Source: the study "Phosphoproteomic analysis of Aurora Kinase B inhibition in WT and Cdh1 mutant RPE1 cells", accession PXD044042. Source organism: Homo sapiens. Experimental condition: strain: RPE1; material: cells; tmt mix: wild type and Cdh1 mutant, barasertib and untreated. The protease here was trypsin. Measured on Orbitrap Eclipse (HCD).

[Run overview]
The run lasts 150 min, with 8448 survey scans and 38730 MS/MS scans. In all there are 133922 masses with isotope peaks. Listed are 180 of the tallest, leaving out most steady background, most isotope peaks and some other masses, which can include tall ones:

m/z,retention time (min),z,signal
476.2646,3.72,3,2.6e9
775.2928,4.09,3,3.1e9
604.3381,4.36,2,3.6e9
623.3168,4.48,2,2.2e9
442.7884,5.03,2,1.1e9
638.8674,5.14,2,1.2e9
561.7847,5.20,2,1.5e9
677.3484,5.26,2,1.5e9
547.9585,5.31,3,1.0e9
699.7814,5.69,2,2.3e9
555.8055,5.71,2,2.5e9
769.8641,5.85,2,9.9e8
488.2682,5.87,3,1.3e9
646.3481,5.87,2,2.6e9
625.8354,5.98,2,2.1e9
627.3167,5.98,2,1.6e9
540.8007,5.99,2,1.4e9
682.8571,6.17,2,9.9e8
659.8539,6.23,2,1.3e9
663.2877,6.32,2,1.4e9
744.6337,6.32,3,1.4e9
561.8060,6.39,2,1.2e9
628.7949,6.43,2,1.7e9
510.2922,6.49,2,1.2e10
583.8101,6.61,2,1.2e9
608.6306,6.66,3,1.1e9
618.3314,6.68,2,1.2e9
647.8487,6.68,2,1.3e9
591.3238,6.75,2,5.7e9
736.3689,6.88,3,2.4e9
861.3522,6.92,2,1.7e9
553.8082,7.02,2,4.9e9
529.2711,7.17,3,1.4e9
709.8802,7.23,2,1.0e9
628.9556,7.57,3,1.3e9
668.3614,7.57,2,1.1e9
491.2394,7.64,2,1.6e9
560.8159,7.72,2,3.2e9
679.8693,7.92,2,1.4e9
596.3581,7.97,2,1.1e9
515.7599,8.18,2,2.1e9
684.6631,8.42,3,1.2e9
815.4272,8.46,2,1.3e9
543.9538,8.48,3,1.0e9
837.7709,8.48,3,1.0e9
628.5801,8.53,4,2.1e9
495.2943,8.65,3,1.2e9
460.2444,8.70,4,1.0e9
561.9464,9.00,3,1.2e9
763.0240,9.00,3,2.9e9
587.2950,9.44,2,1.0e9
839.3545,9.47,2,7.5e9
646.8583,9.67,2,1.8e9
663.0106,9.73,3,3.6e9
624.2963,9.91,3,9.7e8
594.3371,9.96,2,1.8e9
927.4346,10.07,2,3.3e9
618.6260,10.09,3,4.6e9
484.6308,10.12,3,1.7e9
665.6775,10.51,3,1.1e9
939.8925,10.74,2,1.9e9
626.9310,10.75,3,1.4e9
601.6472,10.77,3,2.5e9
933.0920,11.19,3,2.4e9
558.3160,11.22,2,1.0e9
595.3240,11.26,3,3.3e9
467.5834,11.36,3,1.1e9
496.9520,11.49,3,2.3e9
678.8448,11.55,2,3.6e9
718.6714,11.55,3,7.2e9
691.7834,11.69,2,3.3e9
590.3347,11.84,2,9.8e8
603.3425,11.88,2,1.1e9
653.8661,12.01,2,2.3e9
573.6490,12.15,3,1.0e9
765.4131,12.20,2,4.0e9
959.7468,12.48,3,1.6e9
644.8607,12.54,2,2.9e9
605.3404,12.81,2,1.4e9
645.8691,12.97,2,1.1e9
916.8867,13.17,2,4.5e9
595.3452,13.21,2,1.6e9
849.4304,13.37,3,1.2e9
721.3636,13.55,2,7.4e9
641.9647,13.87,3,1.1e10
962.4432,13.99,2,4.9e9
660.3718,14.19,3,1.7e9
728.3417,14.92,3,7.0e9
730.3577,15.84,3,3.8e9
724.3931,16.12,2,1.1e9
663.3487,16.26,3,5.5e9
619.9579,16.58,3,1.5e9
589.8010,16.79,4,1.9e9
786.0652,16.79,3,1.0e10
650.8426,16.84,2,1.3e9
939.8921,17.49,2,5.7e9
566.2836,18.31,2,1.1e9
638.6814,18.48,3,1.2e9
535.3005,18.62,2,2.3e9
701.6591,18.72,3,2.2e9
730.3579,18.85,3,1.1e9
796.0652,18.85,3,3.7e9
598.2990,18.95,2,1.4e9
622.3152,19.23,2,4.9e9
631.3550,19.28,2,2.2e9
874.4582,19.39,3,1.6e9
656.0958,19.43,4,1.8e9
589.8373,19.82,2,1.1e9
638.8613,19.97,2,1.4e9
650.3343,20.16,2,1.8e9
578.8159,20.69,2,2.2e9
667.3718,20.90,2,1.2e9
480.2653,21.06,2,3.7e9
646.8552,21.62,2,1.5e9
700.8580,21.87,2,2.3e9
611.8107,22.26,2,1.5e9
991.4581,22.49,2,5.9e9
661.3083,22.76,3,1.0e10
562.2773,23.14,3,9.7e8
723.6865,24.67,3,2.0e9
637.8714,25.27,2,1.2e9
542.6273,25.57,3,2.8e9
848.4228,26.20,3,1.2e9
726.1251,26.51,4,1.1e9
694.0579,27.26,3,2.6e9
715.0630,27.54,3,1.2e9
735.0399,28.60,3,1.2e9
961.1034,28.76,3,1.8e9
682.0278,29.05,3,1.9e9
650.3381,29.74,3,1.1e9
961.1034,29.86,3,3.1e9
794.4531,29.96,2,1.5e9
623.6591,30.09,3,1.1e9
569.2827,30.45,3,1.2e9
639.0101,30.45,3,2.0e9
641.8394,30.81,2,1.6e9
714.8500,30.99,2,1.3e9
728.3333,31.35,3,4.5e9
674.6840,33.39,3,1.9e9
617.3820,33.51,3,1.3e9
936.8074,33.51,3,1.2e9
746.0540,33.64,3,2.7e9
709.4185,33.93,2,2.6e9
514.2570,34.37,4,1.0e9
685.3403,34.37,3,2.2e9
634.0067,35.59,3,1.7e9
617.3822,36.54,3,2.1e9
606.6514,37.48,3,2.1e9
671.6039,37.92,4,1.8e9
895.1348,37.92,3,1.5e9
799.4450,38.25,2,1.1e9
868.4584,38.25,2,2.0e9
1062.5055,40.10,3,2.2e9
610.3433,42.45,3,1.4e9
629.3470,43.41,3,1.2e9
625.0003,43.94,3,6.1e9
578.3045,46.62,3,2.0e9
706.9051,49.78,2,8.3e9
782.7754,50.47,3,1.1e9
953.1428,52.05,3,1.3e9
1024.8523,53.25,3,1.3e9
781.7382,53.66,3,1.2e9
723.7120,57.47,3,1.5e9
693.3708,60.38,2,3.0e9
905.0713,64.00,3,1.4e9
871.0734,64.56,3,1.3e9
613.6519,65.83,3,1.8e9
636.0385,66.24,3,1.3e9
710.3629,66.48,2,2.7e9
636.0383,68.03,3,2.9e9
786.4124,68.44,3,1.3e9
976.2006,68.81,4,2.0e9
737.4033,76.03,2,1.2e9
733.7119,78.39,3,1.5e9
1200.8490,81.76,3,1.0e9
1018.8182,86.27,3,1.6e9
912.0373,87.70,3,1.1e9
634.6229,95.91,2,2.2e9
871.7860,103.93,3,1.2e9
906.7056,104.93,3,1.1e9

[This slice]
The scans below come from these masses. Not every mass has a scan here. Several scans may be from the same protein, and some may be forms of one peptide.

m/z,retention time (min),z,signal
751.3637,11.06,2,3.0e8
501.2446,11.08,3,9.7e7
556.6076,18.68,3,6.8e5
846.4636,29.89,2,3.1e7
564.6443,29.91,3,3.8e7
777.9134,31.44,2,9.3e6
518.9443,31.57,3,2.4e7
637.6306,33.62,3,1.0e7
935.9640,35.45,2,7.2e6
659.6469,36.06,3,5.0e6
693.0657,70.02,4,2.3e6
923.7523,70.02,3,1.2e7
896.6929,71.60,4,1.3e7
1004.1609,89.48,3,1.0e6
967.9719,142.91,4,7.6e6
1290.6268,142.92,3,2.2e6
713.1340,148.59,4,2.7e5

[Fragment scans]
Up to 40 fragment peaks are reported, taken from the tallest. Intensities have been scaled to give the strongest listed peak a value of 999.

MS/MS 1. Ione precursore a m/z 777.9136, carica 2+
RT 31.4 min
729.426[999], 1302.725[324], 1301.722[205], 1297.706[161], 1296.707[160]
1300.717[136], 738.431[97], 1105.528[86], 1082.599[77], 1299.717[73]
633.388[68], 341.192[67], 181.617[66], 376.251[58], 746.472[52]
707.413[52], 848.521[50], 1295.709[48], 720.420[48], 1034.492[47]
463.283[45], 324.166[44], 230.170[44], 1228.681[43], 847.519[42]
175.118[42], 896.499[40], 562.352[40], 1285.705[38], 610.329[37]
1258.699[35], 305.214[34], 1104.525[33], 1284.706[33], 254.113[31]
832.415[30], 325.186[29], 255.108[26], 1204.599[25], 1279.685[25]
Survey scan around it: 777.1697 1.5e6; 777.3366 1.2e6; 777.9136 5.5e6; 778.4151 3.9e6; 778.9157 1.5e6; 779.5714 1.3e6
What each peak is: 175.118 is y1, 376.251 is b1, 463.283 is b2, 562.352 is b3, 633.388 is b4, 746.472 is b5, 847.519 is b6, 341.192 is y3-H3PO4, 610.329 is y6-H3PO4, 305.214 is tag ion
Sequences that fit:
1. (+304.21)-ASVALTPTAPS(+79.97)R (more likely than not)
2. (+304.21)-ASVALTPT(+79.97)APSR (less likely)
From: Protein ITPRID2 (ITPRID2, P28290)

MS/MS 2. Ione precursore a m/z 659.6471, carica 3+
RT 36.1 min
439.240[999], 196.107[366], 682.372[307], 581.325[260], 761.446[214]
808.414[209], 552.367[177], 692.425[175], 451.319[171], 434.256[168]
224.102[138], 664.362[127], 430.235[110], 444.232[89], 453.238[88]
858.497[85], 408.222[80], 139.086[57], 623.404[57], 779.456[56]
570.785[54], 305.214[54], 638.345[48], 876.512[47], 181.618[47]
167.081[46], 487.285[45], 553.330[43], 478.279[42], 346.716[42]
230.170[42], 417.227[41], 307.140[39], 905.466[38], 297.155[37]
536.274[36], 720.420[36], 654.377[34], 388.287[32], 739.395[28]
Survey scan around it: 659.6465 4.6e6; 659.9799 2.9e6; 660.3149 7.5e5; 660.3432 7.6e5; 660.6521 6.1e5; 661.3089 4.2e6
What each peak is: 451.319 is y1, 552.367 is y2, 623.404 is y3, 536.274 is y7^2, 434.256 is b1, 581.325 is b2, 682.372 is b3, 739.395 is b4, 692.425 is y4-H3PO4, 346.716 is y4-H3PO4^2, 779.456 is y5-H3PO4, 876.512 is y6-H3PO4, 487.285 is y7-H3PO4^2, 570.785 is y8-H3PO4^2, 664.362 is b3-H2O, 808.414 is b5-H3PO4, 905.466 is b6-H3PO4, 553.330 is a2, 654.377 is a3, 305.214 is tag ion
Sequences that fit:
1. (+304.21)-EFTGS(+79.97)PPSS(+79.97)ATK(+304.21) (highly likely)
2. (+304.21)-EFTGS(+79.97)PPS(+79.97)SATK(+304.21) (less likely)
From: TBC1 domain family member 5 (TBC1D5, Q92609)

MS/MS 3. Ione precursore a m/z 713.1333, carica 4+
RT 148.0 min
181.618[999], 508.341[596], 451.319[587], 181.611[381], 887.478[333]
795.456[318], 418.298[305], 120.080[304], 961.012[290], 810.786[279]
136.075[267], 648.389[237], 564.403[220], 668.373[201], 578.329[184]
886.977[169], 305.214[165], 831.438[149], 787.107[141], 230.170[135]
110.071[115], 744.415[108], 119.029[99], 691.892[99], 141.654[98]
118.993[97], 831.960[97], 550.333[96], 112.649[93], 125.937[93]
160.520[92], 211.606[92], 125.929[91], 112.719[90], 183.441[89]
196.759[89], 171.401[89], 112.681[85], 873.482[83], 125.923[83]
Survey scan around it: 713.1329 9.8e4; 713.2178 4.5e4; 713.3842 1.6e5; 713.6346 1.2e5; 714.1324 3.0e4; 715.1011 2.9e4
What each peak is: 451.319 is y1, 508.341 is y2, 668.373 is y3, 831.438 is y4, 648.389 is b3, 795.456 is b4, 886.977 is b14^2, 110.071 is imm H, 120.080 is imm F, 136.075 is imm Y, 305.214 is tag ion, 887.478 is b14^2 iso1
Sequences that fit:
1. (+304.21)-TELFIAAEGIHTGQFVYC(+57.02)GK(+304.21) (highly likely)
From: Large ribosomal subunit protein uL2 (RPL8, P62917)

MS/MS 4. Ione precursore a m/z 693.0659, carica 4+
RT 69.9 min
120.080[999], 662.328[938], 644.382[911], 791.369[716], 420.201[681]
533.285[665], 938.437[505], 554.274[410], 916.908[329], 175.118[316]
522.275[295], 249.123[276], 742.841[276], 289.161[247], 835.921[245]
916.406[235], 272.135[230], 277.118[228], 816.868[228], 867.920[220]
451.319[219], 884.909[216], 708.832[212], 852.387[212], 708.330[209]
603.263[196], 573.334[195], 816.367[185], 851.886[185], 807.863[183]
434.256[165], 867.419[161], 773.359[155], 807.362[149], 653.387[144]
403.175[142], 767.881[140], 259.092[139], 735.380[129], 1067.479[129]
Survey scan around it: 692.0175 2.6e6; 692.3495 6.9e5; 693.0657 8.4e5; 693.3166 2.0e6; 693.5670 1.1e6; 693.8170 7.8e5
What each peak is: 175.118 is y1, 289.161 is y2, 420.201 is y3, 533.285 is y4, 662.328 is y5, 791.369 is y6, 938.437 is y7, 1067.479 is y8, 434.256 is b1, 603.263 is b7^2, 708.330 is b9^2, 816.367 is b11^2, 851.886 is b12^2, 916.406 is b13^2, 272.135 is y2-NH3, 403.175 is y3-NH3, 773.359 is y6-H2O, 554.274 is b7-H3PO4^2, 742.841 is b10-H2O^2, 807.362 is b11-H2O^2, 867.419 is b13-H3PO4^2, 249.123 is int(EF-CO), 259.092 is int(EE), 277.118 is int(EF), 120.080 is imm F, 708.832 is b9^2 iso1, 807.863 is b11-H2O^2 iso1, 816.868 is b11^2 iso1, 852.387 is b12^2 iso1, 867.920 is b13-H3PO4^2 iso1, 916.908 is b13^2 iso1
Sequences that fit:
1. (+304.21)-EM(+15.99)DTART(+79.97)PLSEAEFEEIMNR (more likely than not)
2. (+304.21)-EM(+15.99)DT(+79.97)ARTPLSEAEFEEIMNR (less likely)
From: Cleavage and polyadenylation specificity factor subunit 6 (CPSF6, Q16630)

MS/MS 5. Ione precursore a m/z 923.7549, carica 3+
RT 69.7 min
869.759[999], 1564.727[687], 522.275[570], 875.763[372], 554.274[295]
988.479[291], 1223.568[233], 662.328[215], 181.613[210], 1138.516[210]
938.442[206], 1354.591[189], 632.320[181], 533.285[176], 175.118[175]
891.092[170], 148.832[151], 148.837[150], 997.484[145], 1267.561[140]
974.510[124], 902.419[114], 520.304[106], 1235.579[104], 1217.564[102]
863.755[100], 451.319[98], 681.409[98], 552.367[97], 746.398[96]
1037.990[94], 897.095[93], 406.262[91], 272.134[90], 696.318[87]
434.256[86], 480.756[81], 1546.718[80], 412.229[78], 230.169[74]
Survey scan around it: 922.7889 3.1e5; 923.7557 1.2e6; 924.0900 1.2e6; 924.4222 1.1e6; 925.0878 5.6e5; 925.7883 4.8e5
What each peak is: 175.118 is y1, 533.285 is y4, 662.328 is y5, 938.442 is y7, 1138.516 is y9, 1267.561 is y10, 1354.591 is y11, 1564.727 is y13, 434.256 is b1, 696.318 is b3, 272.134 is y2-NH3, 1546.718 is y13-H2O, 988.479 is y17-H3PO4^2, 632.320 is b3-CH4SO, 554.274 is b7-H3PO4^2, 406.262 is a1, 891.092 is precursor-H3PO4^3, 902.419 is precursor-CH4SO^3
Sequences that fit:
1. (+304.21)-EM(+15.99)DTART(+79.97)PLSEAEFEEIMNR (highly likely)
2. (+304.21)-EM(+15.99)DT(+79.97)ARTPLSEAEFEEIMNR (less likely)
From: Cleavage and polyadenylation specificity factor subunit 6 (CPSF6, Q16630)

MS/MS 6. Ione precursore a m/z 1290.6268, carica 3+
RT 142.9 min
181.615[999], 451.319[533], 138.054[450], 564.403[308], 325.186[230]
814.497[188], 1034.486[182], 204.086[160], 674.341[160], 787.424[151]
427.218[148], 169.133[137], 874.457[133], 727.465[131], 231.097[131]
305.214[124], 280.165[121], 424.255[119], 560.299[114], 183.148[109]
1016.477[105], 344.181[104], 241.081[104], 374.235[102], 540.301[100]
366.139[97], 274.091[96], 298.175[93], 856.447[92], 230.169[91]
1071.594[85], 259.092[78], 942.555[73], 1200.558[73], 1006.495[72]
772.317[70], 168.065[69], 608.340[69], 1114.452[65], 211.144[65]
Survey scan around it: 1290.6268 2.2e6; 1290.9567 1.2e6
What each peak is: 451.319 is y1, 564.403 is y2, 727.465 is y3, 814.497 is y4, 942.555 is y5, 1071.594 is y6, 772.317 is b4, 560.299 is b3-H3PO4, 674.341 is b4-H3PO4, 787.424 is b5-H3PO4, 874.457 is b6-H3PO4, 1034.486 is b7-H3PO4, 1114.452 is b7-H2O, 280.165 is int(SPL-H2O), 298.175 is int(SPL), 325.186 is int(PLN), 344.181 is int(TEL), 424.255 is int(PLNV), 427.218 is int(EPVT), 540.301 is int(PVTEL), 608.340 is int(PSPLNV), 305.214 is tag ion
Sequences that fit:
1. (+304.21)-S(+79.97)ADNLSC(+57.02)PSPLNVMEPVTELMQEQSYLK(+304.21) picked at isotope +1 (highly likely)
From: Protein ITPRID2 (ITPRID2, P28290)

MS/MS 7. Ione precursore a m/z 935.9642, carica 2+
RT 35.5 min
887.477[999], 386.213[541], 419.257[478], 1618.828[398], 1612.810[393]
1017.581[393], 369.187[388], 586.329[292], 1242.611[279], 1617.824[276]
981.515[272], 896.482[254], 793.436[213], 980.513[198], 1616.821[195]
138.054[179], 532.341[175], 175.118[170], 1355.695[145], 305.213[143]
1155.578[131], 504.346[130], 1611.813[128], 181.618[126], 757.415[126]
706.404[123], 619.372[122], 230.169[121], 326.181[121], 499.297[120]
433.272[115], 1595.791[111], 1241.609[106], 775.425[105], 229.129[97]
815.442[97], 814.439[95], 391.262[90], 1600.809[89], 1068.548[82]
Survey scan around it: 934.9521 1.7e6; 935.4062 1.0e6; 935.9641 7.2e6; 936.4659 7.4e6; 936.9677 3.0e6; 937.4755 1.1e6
What each peak is: 175.118 is y1, 386.213 is y4, 499.297 is y5, 586.329 is y6, 814.439 is y8, 419.257 is b1, 532.341 is b2, 619.372 is b3, 706.404 is b4, 793.436 is b5, 369.187 is y4-NH3, 980.513 is y10-H3PO4, 1241.609 is y13-H3PO4, 775.425 is b5-H2O, 391.262 is a1, 504.346 is a2, 305.213 is tag ion, 815.442 is y8 iso1
Sequences that fit:
1. (+304.21)-NISSSPS(+79.97)VESLPGGR (highly likely)
From: TBC1 domain family member 5 (TBC1D5, Q92609)

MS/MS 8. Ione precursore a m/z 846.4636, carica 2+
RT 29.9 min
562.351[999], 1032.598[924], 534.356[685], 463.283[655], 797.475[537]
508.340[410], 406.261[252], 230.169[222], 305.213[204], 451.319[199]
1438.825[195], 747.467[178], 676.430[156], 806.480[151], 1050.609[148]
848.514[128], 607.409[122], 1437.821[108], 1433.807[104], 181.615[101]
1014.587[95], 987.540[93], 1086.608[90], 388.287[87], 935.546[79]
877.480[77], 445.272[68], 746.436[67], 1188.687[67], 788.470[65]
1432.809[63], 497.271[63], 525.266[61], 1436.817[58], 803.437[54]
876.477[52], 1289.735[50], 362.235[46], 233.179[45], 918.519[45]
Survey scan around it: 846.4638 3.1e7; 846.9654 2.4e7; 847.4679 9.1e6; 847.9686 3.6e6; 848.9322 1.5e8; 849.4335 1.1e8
What each peak is: 451.319 is y1, 508.340 is y2, 607.409 is y3, 406.261 is b1, 463.283 is b2, 562.351 is b3, 746.436 is b5, 918.519 is b7, 676.430 is y4-H3PO4, 747.467 is y5-H3PO4, 848.514 is y6-H3PO4, 935.546 is y7-H3PO4, 1032.598 is y8-H3PO4, 1188.687 is y10-H3PO4, 445.272 is b2-H2O, 987.540 is b8-H3PO4, 1086.608 is b9-H3PO4, 534.356 is a3, 797.475 is precursor-H3PO4^2, 305.213 is tag ion
Sequences that fit:
1. (+304.21)-TGVPSTAS(+79.97)VGK(+304.21) (almost certain)
From: Protein ITPRID2 (ITPRID2, P28290)

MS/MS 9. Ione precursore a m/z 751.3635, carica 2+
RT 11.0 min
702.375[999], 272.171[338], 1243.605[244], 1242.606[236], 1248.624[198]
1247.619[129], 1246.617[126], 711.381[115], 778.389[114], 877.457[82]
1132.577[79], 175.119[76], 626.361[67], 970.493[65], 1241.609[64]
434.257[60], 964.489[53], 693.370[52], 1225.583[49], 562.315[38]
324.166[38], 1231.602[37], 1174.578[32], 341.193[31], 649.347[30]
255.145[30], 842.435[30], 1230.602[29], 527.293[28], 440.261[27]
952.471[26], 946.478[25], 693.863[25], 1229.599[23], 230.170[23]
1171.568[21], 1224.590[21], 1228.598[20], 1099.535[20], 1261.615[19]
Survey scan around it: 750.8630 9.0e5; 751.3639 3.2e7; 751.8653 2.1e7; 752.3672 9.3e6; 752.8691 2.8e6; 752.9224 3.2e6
What each peak is: 175.119 is y1, 272.171 is y2, 434.257 is b1, 562.315 is b2, 649.347 is b3, 778.389 is b4, 877.457 is b5, 964.489 is b6, 255.145 is y2-NH3, 341.193 is y3-H3PO4, 440.261 is y4-H3PO4, 527.293 is y5-H3PO4, 626.361 is y6-H3PO4, 842.435 is y8-H3PO4, 970.493 is y9-H3PO4, 946.478 is b6-H2O, 1132.577 is b8-H3PO4, 702.375 is precursor-H3PO4^2
Sequences that fit:
1. (+304.21)-EQSEVSVS(+79.97)PR (almost certain)
From: Arginine/serine-rich coiled-coil protein 2 (RSRC2, Q7L4I2)

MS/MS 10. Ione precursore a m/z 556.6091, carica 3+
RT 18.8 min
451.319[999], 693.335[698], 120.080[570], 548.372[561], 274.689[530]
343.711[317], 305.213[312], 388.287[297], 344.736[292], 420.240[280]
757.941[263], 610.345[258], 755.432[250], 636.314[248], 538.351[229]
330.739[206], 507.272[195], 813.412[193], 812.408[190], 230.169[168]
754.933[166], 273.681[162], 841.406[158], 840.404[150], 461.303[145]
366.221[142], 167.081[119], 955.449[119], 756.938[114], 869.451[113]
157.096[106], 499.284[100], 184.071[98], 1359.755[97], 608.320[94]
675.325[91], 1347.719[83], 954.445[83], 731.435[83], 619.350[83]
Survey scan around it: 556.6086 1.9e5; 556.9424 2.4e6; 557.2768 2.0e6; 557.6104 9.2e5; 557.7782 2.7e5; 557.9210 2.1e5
What each peak is: nothing assigned
Sequences that fit: unknown

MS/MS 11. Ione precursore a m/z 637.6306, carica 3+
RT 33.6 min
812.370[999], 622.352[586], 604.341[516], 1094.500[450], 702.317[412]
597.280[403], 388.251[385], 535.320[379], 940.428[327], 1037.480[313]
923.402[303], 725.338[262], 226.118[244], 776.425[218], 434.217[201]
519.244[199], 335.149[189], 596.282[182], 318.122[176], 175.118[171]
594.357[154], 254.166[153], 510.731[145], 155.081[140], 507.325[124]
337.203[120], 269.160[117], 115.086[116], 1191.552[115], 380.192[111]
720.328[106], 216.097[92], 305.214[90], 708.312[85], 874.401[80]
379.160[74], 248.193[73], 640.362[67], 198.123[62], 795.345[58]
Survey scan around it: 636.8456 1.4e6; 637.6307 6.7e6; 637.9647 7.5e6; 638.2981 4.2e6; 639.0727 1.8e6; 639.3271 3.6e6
What each peak is: 175.118 is y1, 335.149 is y2, 434.217 is y3, 597.280 is y4, 725.338 is y5, 812.370 is y6, 940.428 is y7, 1037.480 is y8, 519.244 is y8^2, 1094.500 is y9, 1191.552 is y10, 596.282 is y10^2, 720.328 is b3, 874.401 is b5, 318.122 is y2-NH3, 708.312 is y5-NH3, 795.345 is y6-NH3, 923.402 is y7-NH3, 510.731 is y8-NH3^2, 535.320 is b2-H3PO4, 622.352 is b3-H3PO4, 702.317 is b3-H2O, 776.425 is b5-H3PO4, 155.081 is int(PG), 198.123 is int(PQ-CO), 216.097 is int(QS), 226.118 is int(PQ), 379.160 is int(SQY), 380.192 is int(PGPQ), 305.214 is tag ion
Sequences that fit:
1. (+304.21)-T(+79.97)FSPGPQSQYVC(+57.02)R (almost certain)
From: Protein KIBRA (WWC1, Q8IX03)

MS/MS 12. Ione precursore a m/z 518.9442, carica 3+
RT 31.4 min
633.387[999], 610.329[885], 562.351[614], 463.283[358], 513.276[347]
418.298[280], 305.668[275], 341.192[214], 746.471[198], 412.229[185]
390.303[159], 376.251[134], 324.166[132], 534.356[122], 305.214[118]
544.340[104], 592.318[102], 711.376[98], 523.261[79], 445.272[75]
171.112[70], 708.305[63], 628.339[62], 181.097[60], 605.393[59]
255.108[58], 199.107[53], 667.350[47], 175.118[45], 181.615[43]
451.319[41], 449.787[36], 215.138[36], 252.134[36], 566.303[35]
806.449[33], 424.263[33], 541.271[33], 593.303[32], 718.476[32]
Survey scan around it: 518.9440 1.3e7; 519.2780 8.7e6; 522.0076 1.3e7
What each peak is: 175.118 is y1, 708.305 is y6, 376.251 is b1, 463.283 is b2, 562.351 is b3, 633.387 is b4, 746.471 is b5, 341.192 is y3-H3PO4, 412.229 is y4-H3PO4, 610.329 is y6-H3PO4, 305.668 is y6-H3PO4^2, 711.376 is y7-H3PO4, 445.272 is b2-H2O, 544.340 is b3-H2O, 534.356 is a3, 605.393 is a4, 718.476 is a5, 171.112 is int(VA), 181.097 is int(TP-H2O), 199.107 is int(TP), 215.138 is int(LT), 305.214 is tag ion
Sequences that fit:
1. (+304.21)-ASVALTPTAPS(+79.97)R (almost certain)
From: Protein ITPRID2 (ITPRID2, P28290)

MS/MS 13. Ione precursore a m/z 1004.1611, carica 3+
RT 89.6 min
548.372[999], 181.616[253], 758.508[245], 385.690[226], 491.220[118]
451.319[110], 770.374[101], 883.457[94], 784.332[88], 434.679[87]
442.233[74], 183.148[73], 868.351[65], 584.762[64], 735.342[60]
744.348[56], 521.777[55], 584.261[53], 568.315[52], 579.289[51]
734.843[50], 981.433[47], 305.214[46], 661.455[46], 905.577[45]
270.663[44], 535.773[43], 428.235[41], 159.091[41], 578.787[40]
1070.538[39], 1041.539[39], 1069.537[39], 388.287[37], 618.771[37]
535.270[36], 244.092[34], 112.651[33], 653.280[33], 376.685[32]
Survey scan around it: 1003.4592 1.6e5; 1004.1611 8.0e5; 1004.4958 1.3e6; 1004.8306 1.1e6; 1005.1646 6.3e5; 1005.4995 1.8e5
What each peak is: 451.319 is y1, 548.372 is y2, 661.455 is y3, 758.508 is y4, 905.577 is y5, 868.351 is b5, 434.679 is b5^2, 981.433 is b6, 491.220 is b6^2, 584.261 is b7^2, 568.315 is b3-H3PO4, 770.374 is b5-H3PO4, 385.690 is b5-H3PO4^2, 883.457 is b6-H3PO4, 442.233 is b6-H3PO4^2, 1069.537 is b7-H3PO4, 535.270 is b7-H3PO4^2, 578.787 is b8-H3PO4^2, 618.771 is b8-H2O^2, 159.091 is imm W, 305.214 is tag ion, 535.773 is b7-H3PO4^2 iso1, 579.289 is b8-H3PO4^2 iso1, 584.762 is b7^2 iso1, 1070.538 is b7-H3PO4 iso1
Sequences that fit:
1. (+304.21)-GS(+79.97)HSDLWSSSSSLESSSFPLPK(+304.21) (about even)
2. (+304.21)-GSHS(+79.97)DLWSSSSSLESSSFPLPK(+304.21) (less likely)
From: Protein KIBRA (WWC1, Q8IX03)

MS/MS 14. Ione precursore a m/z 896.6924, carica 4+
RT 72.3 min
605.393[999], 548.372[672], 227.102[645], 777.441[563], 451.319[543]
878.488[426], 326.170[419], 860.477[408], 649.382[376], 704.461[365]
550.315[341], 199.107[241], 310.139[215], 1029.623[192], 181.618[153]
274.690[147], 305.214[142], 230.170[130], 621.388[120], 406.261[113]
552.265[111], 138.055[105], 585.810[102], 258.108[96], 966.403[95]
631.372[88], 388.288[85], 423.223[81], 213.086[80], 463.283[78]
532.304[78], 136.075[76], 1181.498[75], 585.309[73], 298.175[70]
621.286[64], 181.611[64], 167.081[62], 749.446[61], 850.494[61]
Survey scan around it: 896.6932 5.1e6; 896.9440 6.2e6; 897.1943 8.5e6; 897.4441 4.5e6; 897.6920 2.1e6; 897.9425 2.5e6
What each peak is: 451.319 is y1, 548.372 is y2, 274.690 is y2^2, 605.393 is y3, 704.461 is y4, 1029.623 is y7, 406.261 is b1, 463.283 is b2, 550.315 is b3, 649.382 is b4, 777.441 is b5, 532.304 is b3-H2O, 631.372 is b4-H2O, 860.477 is b6-H3PO4, 621.388 is a4, 749.446 is a5, 199.107 is int(PE-CO), 213.086 is int(PD), 227.102 is int(PE), 258.108 is int(DAA), 310.139 is int(PPD), 326.170 is int(PDL), 423.223 is int(PPDL), 552.265 is int(PPDLE), 305.214 is tag ion
Sequences that fit:
1. (+304.21)-TGSVQT(+79.97)PPDLESSEEVDAAEGAPEVVGPK(+304.21) (less likely)
2. (+304.21)-TGSVQTPPDLES(+79.97)SEEVDAAEGAPEVVGPK(+304.21) (less likely)
3. (+304.21)-TGSVQTPPDLESS(+79.97)EEVDAAEGAPEVVGPK(+304.21) (less likely)
From: Protein ITPRID2 (ITPRID2, P28290)

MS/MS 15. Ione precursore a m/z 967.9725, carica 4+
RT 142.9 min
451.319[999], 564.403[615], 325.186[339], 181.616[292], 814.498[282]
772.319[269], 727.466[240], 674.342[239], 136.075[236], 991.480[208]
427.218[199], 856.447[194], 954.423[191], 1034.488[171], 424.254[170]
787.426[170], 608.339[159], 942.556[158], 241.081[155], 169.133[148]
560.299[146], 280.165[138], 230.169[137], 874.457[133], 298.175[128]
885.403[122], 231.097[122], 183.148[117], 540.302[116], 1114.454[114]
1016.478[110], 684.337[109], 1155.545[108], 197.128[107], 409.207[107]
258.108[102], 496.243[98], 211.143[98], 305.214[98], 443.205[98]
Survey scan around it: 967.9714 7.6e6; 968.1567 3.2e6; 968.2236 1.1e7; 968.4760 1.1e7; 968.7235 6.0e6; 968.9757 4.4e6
What each peak is: 451.319 is y1, 564.403 is y2, 727.466 is y3, 814.498 is y4, 942.556 is y5, 772.319 is b4, 885.403 is b5, 560.299 is b3-H3PO4, 674.342 is b4-H3PO4, 787.426 is b5-H3PO4, 874.457 is b6-H3PO4, 954.423 is b6-H2O, 1034.488 is b7-H3PO4, 1114.454 is b7-H2O, 169.133 is int(PV-CO), 183.148 is int(PL-CO), 197.128 is int(PV), 211.143 is int(PL), 231.097 is int(TE), 258.108 is int(QE), 280.165 is int(SPL-H2O), 298.175 is int(SPL), 325.186 is int(PLN), 424.254 is int(PLNV), 427.218 is int(EPVT), 540.302 is int(PVTEL), 608.339 is int(PSPLNV), 684.337 is int(PLNVME), 136.075 is imm Y, 305.214 is tag ion
Sequences that fit:
1. (+304.21)-S(+79.97)ADNLSC(+57.02)PSPLNVMEPVTELMQEQSYLK(+304.21) (highly likely)
From: Protein ITPRID2 (ITPRID2, P28290)

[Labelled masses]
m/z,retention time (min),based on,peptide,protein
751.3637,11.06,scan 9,(+304.21)-EQSEVSVS(+79.97)PR,RSRC2
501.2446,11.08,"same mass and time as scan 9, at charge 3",(+304.21)-EQSEVSVS(+79.97)PR,RSRC2
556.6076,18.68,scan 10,unknown,-
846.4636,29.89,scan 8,(+304.21)-TGVPSTAS(+79.97)VGK(+304.21),ITPRID2
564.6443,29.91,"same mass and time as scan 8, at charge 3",(+304.21)-TGVPSTAS(+79.97)VGK(+304.21),ITPRID2
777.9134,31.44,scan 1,(+304.21)-ASVALTPTAPS(+79.97)R (site uncertain),ITPRID2
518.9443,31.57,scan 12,(+304.21)-ASVALTPTAPS(+79.97)R,ITPRID2
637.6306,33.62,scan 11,(+304.21)-T(+79.97)FSPGPQSQYVC(+57.02)R,WWC1
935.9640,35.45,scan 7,(+304.21)-NISSSPS(+79.97)VESLPGGR,TBC1D5
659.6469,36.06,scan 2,(+304.21)-EFTGS(+79.97)PPSS(+79.97)ATK(+304.21) (site uncertain),TBC1D5
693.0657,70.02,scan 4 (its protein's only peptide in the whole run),(+304.21)-EM(+15.99)DTART(+79.97)PLSEAEFEEIMNR (site uncertain),CPSF6 (rests on one peptide)
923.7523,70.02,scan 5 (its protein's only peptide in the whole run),(+304.21)-EM(+15.99)DTART(+79.97)PLSEAEFEEIMNR (site uncertain),CPSF6 (rests on one peptide)
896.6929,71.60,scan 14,(+304.21)-TGSVQT(+79.97)PPDLESSEEVDAAEGAPEVVGPK(+304.21) (site uncertain),ITPRID2
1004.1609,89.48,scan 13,(+304.21)-GS(+79.97)HSDLWSSSSSLESSSFPLPK(+304.21) (site uncertain),WWC1
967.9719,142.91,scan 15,(+304.21)-S(+79.97)ADNLSC(+57.02)PSPLNVMEPVTELMQEQSYLK(+304.21),ITPRID2
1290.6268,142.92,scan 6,(+304.21)-S(+79.97)ADNLSC(+57.02)PSPLNVMEPVTELMQEQSYLK(+304.21) picked at isotope +1,ITPRID2
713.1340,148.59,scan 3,(+304.21)-TELFIAAEGIHTGQFVYC(+57.02)GK(+304.21),RPL8

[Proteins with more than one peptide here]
- Scans 1, 6, 8, 12, 14 and 15: 4 peptides of Protein ITPRID2 (ITPRID2, P28290). These scans cover residues 1055-1082, 1127-1137 and 1151-1191 of its 1259 residues.
- Scans 2 and 7: 2 peptides of TBC1 domain family member 5 (TBC1D5, Q92609). These scans cover residues 535-561 of its 795 residues.
- Scans 11 and 13: 2 peptides of Protein KIBRA (WWC1, Q8IX03). These scans cover residues 254-275 and 929-941 of its 1113 residues.